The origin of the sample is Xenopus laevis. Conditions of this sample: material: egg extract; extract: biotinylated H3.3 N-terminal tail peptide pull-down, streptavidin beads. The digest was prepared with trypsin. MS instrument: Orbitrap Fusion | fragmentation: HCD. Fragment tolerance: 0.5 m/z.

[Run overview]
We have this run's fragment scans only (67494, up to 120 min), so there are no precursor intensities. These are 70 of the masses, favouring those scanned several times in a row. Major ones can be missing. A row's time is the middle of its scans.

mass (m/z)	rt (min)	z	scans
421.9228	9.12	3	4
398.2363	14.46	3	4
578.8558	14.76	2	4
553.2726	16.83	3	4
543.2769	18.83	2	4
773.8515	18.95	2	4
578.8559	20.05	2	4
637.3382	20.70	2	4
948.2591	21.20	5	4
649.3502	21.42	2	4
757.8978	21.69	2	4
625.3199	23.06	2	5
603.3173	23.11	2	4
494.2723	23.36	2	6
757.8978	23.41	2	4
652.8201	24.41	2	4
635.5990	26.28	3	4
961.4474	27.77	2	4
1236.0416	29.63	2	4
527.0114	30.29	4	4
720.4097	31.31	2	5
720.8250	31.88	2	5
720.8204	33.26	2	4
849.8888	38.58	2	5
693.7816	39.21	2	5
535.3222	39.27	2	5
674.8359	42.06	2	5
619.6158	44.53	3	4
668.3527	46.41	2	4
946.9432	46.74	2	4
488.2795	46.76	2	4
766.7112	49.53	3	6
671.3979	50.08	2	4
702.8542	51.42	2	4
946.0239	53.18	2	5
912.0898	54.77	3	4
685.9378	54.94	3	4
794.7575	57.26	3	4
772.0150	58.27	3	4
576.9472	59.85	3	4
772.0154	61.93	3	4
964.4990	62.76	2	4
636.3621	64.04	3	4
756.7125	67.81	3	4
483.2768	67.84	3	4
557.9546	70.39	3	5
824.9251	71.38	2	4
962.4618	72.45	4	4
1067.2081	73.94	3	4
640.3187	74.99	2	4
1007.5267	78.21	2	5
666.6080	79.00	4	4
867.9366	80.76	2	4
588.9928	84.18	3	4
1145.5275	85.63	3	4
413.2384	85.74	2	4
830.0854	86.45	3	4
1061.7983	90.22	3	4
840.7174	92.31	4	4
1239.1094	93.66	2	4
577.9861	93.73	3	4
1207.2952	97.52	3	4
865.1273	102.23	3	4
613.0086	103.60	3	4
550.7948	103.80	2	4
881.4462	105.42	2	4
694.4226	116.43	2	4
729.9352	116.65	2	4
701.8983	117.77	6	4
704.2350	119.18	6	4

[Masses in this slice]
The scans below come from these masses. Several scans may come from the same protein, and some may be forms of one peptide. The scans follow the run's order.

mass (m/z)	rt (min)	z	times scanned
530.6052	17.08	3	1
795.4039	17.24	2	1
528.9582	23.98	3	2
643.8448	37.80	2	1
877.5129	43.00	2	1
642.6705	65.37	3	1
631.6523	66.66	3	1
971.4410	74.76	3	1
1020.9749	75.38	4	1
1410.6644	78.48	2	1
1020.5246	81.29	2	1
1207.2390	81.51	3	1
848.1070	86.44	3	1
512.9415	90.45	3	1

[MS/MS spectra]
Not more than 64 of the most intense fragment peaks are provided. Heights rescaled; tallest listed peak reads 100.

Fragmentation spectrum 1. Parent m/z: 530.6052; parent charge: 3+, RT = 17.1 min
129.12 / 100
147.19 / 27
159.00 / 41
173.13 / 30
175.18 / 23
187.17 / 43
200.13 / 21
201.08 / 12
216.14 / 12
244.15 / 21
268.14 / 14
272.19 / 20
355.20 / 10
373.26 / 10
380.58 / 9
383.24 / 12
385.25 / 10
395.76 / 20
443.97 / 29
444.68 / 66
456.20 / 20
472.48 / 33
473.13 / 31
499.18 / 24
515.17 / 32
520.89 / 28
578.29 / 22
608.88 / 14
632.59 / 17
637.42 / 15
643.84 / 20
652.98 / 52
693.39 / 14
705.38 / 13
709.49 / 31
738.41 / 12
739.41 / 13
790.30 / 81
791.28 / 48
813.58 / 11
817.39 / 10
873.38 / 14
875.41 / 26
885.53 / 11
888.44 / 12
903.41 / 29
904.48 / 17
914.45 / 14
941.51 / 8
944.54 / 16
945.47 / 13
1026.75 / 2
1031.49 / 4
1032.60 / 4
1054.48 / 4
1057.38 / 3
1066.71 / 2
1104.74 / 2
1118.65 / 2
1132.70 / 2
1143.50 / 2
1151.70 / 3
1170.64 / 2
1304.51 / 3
Suggested sequence: ATISDAKLPDTDNTK
Reliability: 99%
Protein: Starch-binding domain-containing protein 1 (XELAEV_18005855mg, A0A974E027)
Interpreted peaks: 147.19 is y1; 578.29 is y5; 693.39 is y6; 790.30 is y7; 395.76 is y7^2; 903.41 is y8; 1031.49 is y9; 1304.51 is y12; 652.98 is y12^2; 709.49 is y13^2; 173.13 is b2; 373.26 is b4; 187.17 is b4^2; 129.12 is y1-H2O; 643.84 is y12-H2O^2; 268.14 is b3-H2O; 355.20 is b4-H2O; 791.28 is y7+i; 904.48 is y8+i

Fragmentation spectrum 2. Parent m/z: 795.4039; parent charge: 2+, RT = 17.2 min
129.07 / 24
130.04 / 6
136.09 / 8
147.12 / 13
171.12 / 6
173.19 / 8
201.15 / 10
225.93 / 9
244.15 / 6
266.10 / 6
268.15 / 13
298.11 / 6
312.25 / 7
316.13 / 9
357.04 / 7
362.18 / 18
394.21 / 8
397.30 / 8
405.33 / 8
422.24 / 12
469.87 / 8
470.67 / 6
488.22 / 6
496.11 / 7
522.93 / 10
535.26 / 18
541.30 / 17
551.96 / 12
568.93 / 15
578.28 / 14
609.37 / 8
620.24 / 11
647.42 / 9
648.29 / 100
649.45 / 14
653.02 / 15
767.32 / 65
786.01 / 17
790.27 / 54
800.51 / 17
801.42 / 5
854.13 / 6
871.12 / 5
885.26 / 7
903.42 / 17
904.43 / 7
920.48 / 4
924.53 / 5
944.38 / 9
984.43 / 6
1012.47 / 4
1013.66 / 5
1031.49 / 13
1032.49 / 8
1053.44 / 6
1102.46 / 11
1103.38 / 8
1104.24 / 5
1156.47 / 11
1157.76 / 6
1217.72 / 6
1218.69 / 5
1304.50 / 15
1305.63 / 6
The same neutral mass as scan 1, at another charge and at about the same time. The peaks in common include scan 1's b2, y1, y5, y7, y8, y9, y12 and y12^2.
Suggested sequence: ATISDAKLPDTDNTK
Reliability: 99%
Protein: Starch-binding domain-containing protein 1 (XELAEV_18005855mg, A0A974E027)
Interpreted peaks: 147.12 is y1; 362.18 is y3; 578.28 is y5; 790.27 is y7; 903.42 is y8; 1031.49 is y9; 1102.46 is y10; 551.96 is y10^2; 1217.72 is y11; 609.37 is y11^2; 1304.50 is y12; 653.02 is y12^2; 173.19 is b2; 488.22 is b5; 800.51 is b8; 1012.47 is b10; 129.07 is y1-H2O; 268.15 is b3-H2O; 541.30 is b6-H2O; 984.43 is a10; 801.42 is b8+i; 904.43 is y8+i; 1032.49 is y9+i; 1103.38 is y10+i; 1218.69 is y11+i; 1305.63 is y12+i

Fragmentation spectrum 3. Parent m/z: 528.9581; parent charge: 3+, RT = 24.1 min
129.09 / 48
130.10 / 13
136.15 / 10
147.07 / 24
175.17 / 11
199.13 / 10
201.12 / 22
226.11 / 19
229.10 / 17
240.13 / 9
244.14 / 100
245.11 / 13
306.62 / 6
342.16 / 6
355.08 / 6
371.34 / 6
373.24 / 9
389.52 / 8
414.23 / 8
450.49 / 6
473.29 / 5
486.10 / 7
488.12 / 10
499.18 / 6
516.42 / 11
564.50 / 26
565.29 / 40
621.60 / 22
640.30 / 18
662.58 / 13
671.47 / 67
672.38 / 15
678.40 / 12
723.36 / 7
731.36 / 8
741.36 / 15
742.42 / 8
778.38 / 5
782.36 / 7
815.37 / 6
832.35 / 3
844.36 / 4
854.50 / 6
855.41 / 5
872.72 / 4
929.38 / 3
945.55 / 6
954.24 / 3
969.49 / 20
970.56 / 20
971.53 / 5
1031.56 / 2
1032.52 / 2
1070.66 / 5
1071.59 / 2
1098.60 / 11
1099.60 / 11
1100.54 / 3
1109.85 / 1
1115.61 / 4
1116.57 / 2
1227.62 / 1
Suggested sequence: AARDLLTLDEKDPK
Reliability: 99%
Protein: Small ribosomal subunit protein uS4 (rps9, Q7ZYU4)
Interpreted peaks: 147.07 is y1; 244.14 is y2; 731.36 is y6; 844.36 is y7; 945.55 is y8; 473.29 is y8^2; 414.23 is b4; 640.30 is b6; 741.36 is b7; 371.34 is b7^2; 854.50 is b8; 969.49 is b9; 1098.60 is b10; 671.47 is b12^2; 129.09 is y1-H2O; 226.11 is y2-H2O; 342.16 is y3-NH3; 723.36 is b7-H2O; 662.58 is b12-H2O^2; 742.42 is b7+i

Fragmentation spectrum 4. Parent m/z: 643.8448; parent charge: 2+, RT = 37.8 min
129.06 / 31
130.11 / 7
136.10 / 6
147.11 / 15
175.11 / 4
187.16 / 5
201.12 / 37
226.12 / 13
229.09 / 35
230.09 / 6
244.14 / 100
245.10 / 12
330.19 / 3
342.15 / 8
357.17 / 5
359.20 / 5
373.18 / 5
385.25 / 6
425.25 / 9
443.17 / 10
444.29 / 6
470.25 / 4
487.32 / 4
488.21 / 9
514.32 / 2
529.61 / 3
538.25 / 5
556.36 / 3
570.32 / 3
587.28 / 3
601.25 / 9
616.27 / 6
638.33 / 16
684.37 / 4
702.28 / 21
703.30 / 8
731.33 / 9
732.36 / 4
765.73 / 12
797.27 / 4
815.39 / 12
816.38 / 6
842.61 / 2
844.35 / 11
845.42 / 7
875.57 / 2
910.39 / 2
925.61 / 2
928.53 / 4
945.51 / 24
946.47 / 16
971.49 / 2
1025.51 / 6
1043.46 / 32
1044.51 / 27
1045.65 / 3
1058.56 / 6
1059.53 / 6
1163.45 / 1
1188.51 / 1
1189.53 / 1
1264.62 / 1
Relative to scan 3, the neutral mass is about 298.18 Da lighter. Recurring here: that scan's y1, y2, y6, y7 and y8. Shifted by that mass: scan 3's b7 to 443.17 (b4 here), b8 to 556.36 (b5 here).
Suggested sequence: DLLTLDEKDPK
Reliability: 99%
Protein: Small ribosomal subunit protein uS4 (rps9, Q7ZYU4)
Interpreted peaks: 147.11 is y1; 244.14 is y2; 359.20 is y3; 487.32 is y4; 616.27 is y5; 731.33 is y6; 844.35 is y7; 945.51 is y8; 1058.56 is y9; 229.09 is b2; 443.17 is b4; 556.36 is b5; 928.53 is b8; 1043.46 is b9; 129.06 is y1-H2O; 226.12 is y2-H2O; 470.25 is y4-NH3; 357.17 is y6-H2O^2; 425.25 is b4-H2O; 538.25 is b5-H2O; 910.39 is b8-H2O; 1025.51 is b9-H2O; 201.12 is a2; 732.36 is y6+i; 946.47 is y8+i; 1044.51 is b9+i

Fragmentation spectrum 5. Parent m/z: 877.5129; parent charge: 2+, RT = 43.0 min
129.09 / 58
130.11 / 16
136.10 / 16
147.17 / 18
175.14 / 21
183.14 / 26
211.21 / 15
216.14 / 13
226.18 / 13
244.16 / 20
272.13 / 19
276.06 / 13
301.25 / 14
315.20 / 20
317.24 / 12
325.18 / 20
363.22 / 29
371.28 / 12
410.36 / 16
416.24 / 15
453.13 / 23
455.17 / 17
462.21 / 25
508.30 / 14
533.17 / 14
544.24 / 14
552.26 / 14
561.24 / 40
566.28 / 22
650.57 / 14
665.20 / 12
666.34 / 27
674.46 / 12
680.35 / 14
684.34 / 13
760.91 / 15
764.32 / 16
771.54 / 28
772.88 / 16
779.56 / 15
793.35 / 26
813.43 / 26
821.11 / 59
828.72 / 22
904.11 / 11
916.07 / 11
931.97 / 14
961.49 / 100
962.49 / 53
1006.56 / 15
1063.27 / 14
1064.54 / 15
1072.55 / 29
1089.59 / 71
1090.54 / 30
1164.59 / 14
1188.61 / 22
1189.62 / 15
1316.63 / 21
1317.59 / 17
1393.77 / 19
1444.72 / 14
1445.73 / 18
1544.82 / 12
Suggested sequence: IPVGAQVQPVVSAHVPR
Reliability: 90%
Protein: Starch-binding domain-containing protein 1 (XELAEV_18005855mg, A0A974E027)
Interpreted peaks: 175.14 is y1; 272.13 is y2; 371.28 is y3; 508.30 is y4; 666.34 is y6; 961.49 is y9; 1089.59 is y10; 1188.61 is y11; 1316.63 is y12; 1444.72 is y14; 821.11 is y16^2; 211.21 is b2; 566.28 is b6; 793.35 is b8; 561.24 is y5-H2O; 1072.55 is y10-NH3; 183.14 is a2; 962.49 is y9+i; 1090.54 is y10+i; 1189.62 is y11+i; 1317.59 is y12+i

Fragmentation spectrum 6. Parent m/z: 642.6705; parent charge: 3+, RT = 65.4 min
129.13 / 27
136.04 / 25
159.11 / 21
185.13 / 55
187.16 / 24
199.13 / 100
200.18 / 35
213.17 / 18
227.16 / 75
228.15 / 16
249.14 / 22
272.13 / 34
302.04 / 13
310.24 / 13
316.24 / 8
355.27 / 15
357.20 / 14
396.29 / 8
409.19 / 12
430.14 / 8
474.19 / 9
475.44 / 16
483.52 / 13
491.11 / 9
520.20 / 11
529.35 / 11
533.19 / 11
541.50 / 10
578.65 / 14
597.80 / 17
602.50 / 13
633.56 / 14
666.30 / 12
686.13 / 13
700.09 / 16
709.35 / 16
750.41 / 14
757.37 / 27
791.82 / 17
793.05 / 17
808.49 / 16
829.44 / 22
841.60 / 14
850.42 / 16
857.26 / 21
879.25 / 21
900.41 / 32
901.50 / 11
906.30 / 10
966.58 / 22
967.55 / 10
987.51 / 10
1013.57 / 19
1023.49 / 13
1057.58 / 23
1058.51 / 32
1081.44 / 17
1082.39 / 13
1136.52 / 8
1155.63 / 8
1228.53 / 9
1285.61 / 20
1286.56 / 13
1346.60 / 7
Suggested sequence: LLVSDLGFDSAVNYKER
Reliability: 99%
Protein: Prostaglandin reductase 2 (ptgr2.S, Q5HZQ6)
Interpreted peaks: 709.35 is y5; 808.49 is y6; 879.25 is y7; 966.58 is y8; 1081.44 is y9; 541.50 is y9^2; 1228.53 is y10; 1285.61 is y11; 700.09 is y12^2; 757.37 is y13^2; 850.42 is y15^2; 227.16 is b2; 666.30 is b13^2; 199.13 is a2; 355.27 is y5^2 or y9-H2O^3; 136.04 is immonium Y; 967.55 is y8+i; 1082.39 is y9+i; 1286.56 is y11+i

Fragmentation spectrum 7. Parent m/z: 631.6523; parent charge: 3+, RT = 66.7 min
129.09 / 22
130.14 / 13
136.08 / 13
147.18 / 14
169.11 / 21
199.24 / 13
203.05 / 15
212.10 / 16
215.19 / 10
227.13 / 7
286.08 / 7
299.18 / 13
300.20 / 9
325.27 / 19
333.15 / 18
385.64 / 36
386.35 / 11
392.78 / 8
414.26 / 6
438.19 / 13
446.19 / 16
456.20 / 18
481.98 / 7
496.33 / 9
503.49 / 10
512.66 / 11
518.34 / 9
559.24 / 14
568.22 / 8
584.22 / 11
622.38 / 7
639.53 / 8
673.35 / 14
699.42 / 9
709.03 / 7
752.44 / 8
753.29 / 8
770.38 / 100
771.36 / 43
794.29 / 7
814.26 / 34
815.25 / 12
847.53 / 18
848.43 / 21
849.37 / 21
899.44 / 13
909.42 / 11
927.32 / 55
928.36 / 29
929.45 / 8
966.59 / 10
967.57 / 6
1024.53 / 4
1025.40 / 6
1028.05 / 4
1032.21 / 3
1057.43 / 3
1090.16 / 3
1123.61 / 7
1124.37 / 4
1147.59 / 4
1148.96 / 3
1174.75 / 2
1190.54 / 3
Suggested sequence: TEAEHMDLPVPNLIGEK
Reliability: 99%
Protein: Starch-binding domain-containing protein 1 (XELAEV_18005855mg, A0A974E027)
Interpreted peaks: 147.18 is y1; 333.15 is y3; 446.19 is y4; 559.24 is y5; 673.35 is y6; 770.38 is y7; 385.64 is y7^2; 966.59 is y9; 568.22 is b5; 814.26 is b7; 927.32 is b8; 1024.53 is b9; 512.66 is b9^2; 1123.61 is b10; 129.09 is y1-H2O; 752.44 is y7-H2O; 203.05 is a2; 771.36 is y7+i; 815.25 is b7+i; 928.36 is b8+i; 967.57 is y9+i

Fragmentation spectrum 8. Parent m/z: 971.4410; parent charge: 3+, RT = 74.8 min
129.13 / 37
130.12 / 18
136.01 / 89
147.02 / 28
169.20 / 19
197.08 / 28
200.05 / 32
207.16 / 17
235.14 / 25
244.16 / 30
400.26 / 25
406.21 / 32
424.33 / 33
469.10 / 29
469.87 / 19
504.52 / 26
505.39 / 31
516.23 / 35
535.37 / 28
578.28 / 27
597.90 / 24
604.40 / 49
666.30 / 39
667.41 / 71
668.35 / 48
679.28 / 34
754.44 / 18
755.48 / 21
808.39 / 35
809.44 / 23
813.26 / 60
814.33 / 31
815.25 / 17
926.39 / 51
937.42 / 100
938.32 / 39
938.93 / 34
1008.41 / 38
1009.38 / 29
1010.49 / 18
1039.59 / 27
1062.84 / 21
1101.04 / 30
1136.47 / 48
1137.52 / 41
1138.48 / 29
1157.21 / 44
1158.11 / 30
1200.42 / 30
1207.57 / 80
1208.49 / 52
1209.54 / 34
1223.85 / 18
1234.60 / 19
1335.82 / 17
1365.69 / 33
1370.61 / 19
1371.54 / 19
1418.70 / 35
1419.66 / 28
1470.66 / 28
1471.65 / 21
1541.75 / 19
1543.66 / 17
Suggested sequence: RMVEYEEAQAYADDNSLLFMETSAK at M+1
Reliability: 80%
Competing matches: none of these, 20%
Protein: a variant or close relative of small monomeric GTPase (rab5a.L, Q7ZYB0), if the peptide is right
Interpreted peaks: 147.02 is y1; 406.21 is y4; 535.37 is y5; 666.30 is y6; 813.26 is y7; 926.39 is y8; 1039.59 is y9; 1470.66 is y13; 1541.75 is y14; 516.23 is b4; 679.28 is b5; 808.39 is b6; 937.42 is b7; 469.10 is b7^2; 1008.41 is b8; 1136.47 is b9; 1207.57 is b10; 604.40 is b10^2; 1370.61 is b11; 200.05 is y2-H2O; 129.13 is a1; 136.01 is immonium Y; 809.44 is b6+i; 814.33 is y7+i; 938.32 is b7+i; 1009.38 is b8+i; 1137.52 is b9+i; 1208.49 is b10+i; 1371.54 is b11+i; 1471.65 is y13+i

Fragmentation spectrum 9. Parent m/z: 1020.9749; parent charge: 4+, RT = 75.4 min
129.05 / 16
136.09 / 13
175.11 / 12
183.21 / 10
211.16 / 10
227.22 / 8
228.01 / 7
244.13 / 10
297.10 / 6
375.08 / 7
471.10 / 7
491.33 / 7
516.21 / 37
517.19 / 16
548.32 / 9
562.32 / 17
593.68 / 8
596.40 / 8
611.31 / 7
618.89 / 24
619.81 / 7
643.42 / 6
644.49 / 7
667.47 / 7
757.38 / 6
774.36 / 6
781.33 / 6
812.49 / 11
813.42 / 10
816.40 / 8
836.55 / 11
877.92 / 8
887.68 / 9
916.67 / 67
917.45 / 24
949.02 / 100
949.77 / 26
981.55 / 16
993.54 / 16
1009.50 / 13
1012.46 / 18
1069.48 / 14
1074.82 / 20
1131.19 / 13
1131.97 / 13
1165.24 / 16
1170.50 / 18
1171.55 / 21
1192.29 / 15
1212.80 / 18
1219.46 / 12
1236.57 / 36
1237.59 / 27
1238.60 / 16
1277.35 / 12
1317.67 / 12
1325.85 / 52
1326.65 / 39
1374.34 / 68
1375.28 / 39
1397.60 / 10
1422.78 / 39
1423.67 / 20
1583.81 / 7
Suggested sequence: LPLPGHEQSYNPPPEYLMSEEERLAWEQQDPEDR at M+1
Reliability: 85%
Competing matches: none of these, 15%
Protein: Ribosome biogenesis protein bop1-B (bop1-b, Q7ZXX9)
Interpreted peaks: 175.11 is y1; 516.21 is y4; 836.55 is y13^2; 1074.82 is y17^2; 1131.19 is y18^2; 1212.80 is y19^2; 1277.35 is y20^2; 1325.85 is y21^2; 1374.34 is y22^2; 916.67 is y22^3; 1422.78 is y23^2; 949.02 is y23^3; 211.16 is b2; 1236.57 is b11; 618.89 is b11^2; 667.47 is b12^2; 1219.46 is b11-NH3; 183.21 is a2; 136.09 is immonium Y; 517.19 is y4+i; 1237.59 is b11+i

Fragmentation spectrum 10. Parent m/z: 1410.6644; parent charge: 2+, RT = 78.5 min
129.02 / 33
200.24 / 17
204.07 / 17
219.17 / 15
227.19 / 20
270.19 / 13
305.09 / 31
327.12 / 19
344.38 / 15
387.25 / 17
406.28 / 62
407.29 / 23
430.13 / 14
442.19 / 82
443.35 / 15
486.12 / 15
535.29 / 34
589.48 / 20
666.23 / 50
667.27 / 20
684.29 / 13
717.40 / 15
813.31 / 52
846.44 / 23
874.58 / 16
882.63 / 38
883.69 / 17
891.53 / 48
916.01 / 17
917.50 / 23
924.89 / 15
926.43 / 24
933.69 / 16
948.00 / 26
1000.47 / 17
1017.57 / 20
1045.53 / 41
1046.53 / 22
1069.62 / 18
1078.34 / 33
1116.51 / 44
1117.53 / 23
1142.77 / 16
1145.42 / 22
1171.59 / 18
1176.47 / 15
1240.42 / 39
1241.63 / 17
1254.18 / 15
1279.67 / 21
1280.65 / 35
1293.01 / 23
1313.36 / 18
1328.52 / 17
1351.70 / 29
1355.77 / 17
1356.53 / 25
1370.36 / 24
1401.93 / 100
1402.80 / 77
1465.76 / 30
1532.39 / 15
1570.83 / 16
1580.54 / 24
Suggested sequence: RAVDFQEAQAYADDNSLLFMETSAK
Reliability: 99%
Protein: small monomeric GTPase (rab5a.L, Q7ZYB0)
Interpreted peaks: 305.09 is y3; 406.28 is y4; 535.29 is y5; 666.23 is y6; 813.31 is y7; 926.43 is y8; 1240.42 is y11; 1355.77 is y12; 327.12 is b3; 442.19 is b4; 589.48 is b5; 717.40 is b6; 846.44 is b7; 917.50 is b8; 1045.53 is b9; 1116.51 is b10; 1279.67 is b11; 1465.76 is b13; 1580.54 is b14; 891.53 is b16^2; 948.00 is b17^2; 1078.34 is b19^2; 1017.57 is a9; 129.02 is a1 or y1-H2O; 200.24 is a2 or y2-H2O; 1401.93 is precursor-H2O^2; 407.29 is y4+i; 443.35 is b4+i; 667.27 is y6+i; 1046.53 is b9+i; 1117.53 is b10+i

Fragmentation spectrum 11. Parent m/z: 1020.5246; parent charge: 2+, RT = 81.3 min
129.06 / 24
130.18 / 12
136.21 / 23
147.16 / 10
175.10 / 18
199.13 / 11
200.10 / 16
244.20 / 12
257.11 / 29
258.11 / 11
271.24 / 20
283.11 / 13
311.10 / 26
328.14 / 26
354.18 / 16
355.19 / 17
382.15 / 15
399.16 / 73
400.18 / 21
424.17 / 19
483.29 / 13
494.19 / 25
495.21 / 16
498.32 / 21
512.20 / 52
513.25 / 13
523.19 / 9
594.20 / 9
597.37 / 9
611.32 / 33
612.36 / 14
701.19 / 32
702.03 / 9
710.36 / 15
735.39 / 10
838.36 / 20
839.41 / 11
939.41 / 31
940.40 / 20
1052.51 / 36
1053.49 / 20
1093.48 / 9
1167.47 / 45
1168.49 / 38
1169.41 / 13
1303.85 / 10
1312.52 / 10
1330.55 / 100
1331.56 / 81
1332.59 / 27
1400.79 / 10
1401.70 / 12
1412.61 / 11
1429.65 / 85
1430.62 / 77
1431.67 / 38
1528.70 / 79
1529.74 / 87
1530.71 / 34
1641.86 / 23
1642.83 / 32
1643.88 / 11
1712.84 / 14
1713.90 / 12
Suggested sequence: GAQAAIVVYDITNTETFAR
Reliability: 99%
Protein: a variant or close relative of small monomeric GTPase (rab5a.L, Q7ZYB0)
Interpreted peaks: 175.10 is y1; 838.36 is y7; 939.41 is y8; 1052.51 is y9; 1167.47 is y10; 1330.55 is y11; 1429.65 is y12; 1528.70 is y13; 1641.86 is y14; 1712.84 is y15; 129.06 is b2; 257.11 is b3; 328.14 is b4; 399.16 is b5; 512.20 is b6; 611.32 is b7; 710.36 is b8; 1312.52 is y11-H2O; 1412.61 is y12-NH3; 311.10 is b4-NH3; 382.15 is b5-NH3; 594.20 is b7-NH3; 1529.74 is b15-NH3; 494.19 is y4 or b6-H2O; 400.18 is b5+i; 513.25 is b6+i; 612.36 is b7+i; 839.41 is y7+i; 940.40 is y8+i; 1053.49 is y9+i; 1168.49 is y10+i; 1331.56 is y11+i; 1430.62 is y12+i; 1530.71 is b15-NH3+i; 1713.90 is y15+i

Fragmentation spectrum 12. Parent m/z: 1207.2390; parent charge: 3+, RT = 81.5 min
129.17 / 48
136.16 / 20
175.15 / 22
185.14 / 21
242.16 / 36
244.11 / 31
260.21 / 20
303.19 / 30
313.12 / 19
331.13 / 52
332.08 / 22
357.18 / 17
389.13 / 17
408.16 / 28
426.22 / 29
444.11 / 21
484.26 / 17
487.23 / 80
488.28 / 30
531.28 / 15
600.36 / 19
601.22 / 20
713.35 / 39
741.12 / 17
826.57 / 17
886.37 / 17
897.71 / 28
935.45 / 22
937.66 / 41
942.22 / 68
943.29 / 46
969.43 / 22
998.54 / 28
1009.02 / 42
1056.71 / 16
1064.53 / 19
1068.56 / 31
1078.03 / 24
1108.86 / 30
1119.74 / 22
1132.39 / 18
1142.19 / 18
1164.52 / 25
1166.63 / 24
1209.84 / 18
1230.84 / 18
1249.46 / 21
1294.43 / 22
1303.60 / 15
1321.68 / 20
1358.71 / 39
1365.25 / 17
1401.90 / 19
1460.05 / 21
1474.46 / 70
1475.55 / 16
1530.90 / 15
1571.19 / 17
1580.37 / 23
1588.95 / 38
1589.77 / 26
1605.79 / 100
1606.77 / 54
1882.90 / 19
Suggested sequence: TTGAITECQEQEDAFLPHSSGGGNYEAILLPQSR
Reliability: 90%
Protein: Starch-binding domain-containing protein 1 (XELAEV_18005855mg, A0A974E027)
Interpreted peaks: 175.15 is y1; 487.23 is y4; 600.36 is y5; 713.35 is y6; 357.18 is y6^2; 826.57 is y7; 897.71 is y8; 1303.60 is y11; 1882.90 is y18; 942.22 is y18^2; 998.54 is y19^2; 1588.95 is y29^2; 260.21 is b3; 331.13 is b4; 444.11 is b5; 389.13 is b8^2; 185.14 is b2-H2O; 242.16 is b3-H2O; 313.12 is b4-H2O; 426.22 is b5-H2O; 1064.53 is b20-H2O^2; 244.11 is y4^2 or y2-H2O; 136.16 is immonium Y; 488.28 is y4+i

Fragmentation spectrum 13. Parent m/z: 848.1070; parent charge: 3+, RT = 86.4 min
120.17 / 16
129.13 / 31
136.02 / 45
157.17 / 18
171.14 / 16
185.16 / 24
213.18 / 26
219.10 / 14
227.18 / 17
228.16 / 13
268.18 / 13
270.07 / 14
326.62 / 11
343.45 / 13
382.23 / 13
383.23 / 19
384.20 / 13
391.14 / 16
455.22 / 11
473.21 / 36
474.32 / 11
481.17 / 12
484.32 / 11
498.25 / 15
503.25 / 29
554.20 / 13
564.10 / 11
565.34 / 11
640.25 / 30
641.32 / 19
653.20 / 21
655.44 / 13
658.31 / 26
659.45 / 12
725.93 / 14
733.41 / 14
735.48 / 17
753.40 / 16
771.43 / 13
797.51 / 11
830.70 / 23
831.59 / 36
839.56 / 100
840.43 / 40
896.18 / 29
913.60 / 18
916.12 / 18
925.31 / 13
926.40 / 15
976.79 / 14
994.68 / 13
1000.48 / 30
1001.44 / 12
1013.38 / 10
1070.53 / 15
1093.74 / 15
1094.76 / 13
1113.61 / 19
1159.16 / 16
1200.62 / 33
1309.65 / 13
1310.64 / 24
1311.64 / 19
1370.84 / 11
Suggested sequence: GDYFAVVLPDNGNSQVLIHQLSR
Reliability: 90%
Protein: Ribosome biogenesis protein bop1-B (bop1-b, Q7ZXX9) (or a close relative)
Interpreted peaks: 503.25 is y4; 640.25 is y5; 753.40 is y6; 1093.74 is y9; 733.41 is y13^2; 839.56 is y15^2; 896.18 is y16^2; 554.20 is b5; 653.20 is b6; 120.17 is immonium F; 136.02 is immonium Y; 1094.76 is y9+i

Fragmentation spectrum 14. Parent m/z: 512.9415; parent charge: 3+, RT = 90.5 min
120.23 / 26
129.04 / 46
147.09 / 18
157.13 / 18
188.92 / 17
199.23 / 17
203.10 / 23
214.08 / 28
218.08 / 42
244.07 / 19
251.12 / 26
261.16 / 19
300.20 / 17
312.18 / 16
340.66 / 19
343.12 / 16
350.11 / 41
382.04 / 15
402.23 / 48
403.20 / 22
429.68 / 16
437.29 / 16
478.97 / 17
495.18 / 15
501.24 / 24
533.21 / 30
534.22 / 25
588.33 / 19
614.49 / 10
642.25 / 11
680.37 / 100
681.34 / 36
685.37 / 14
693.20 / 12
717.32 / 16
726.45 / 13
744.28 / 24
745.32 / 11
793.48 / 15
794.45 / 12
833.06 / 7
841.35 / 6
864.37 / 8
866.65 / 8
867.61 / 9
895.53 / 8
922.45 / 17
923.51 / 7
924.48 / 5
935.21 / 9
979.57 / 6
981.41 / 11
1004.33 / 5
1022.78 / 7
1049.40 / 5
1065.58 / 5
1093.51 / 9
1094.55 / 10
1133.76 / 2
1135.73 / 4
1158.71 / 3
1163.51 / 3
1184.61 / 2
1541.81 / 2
Suggested sequence: TSVNVNEIFMAIAK
Reliability: 99%
Protein: small monomeric GTPase (rab5a.L, Q7ZYB0)
Interpreted peaks: 147.09 is y1; 218.08 is y2; 402.23 is y4; 533.21 is y5; 680.37 is y6; 340.66 is y6^2; 793.48 is y7; 922.45 is y8; 188.92 is b2; 501.24 is b5; 251.12 is b5^2; 744.28 is b7; 429.68 is b8^2; 1004.33 is b9; 129.04 is y1-H2O; 681.34 is y6+i; 745.32 is b7+i; 923.51 is y8+i

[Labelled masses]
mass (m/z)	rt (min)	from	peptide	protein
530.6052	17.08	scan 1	ATISDAKLPDTDNTK	Starch-binding domain-containing protein 1 (A0A974E027)
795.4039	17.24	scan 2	ATISDAKLPDTDNTK	Starch-binding domain-containing protein 1 (A0A974E027)
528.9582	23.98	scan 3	AARDLLTLDEKDPK	rps9
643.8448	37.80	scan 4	DLLTLDEKDPK	rps9
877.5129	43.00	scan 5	IPVGAQVQPVVSAHVPR	Starch-binding domain-containing protein 1 (A0A974E027)
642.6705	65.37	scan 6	LLVSDLGFDSAVNYKER	ptgr2.S
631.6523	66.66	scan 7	TEAEHMDLPVPNLIGEK	Starch-binding domain-containing protein 1 (A0A974E027)
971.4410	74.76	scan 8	RMVEYEEAQAYADDNSLLFMETSAK at M+1 (uncertain)	a variant or close relative of rab5a.L, if the peptide is right
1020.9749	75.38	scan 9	LPLPGHEQSYNPPPEYLMSEEERLAWEQQDPEDR at M+1	bop1-b
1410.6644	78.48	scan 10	RAVDFQEAQAYADDNSLLFMETSAK	rab5a.L
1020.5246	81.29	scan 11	GAQAAIVVYDITNTETFAR	a variant or close relative of rab5a.L
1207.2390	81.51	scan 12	TTGAITECQEQEDAFLPHSSGGGNYEAILLPQSR	Starch-binding domain-containing protein 1 (A0A974E027)
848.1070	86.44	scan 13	GDYFAVVLPDNGNSQVLIHQLSR	bop1-b (or a close relative)
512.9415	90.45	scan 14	TSVNVNEIFMAIAK	rab5a.L

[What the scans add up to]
- Scans 1, 2, 5, 7 and 12: 4 peptides of Starch-binding domain-containing protein 1 (XELAEV_18005855mg, A0A974E027). These scans cover residues 91-107, 216-266 and 281-295 of its 403 residues.
- Scans 3 and 4: 2 peptides of Small ribosomal subunit protein uS4 (rps9, Q7ZYU4). These scans cover residues 56-69 of its 194 residues.
- Scans 9 and 13: 2 peptides of Ribosome biogenesis protein bop1-B (bop1-b, Q7ZXX9). These scans cover residues 287-320 and 528-550 of its 728 residues. 1 of the peptides could also come from a close relative.
- Scans 10, 11 and 14: 3 peptides of small monomeric GTPase (rab5a.L, Q7ZYB0) or of its close relatives. Scan 8 may belong here too.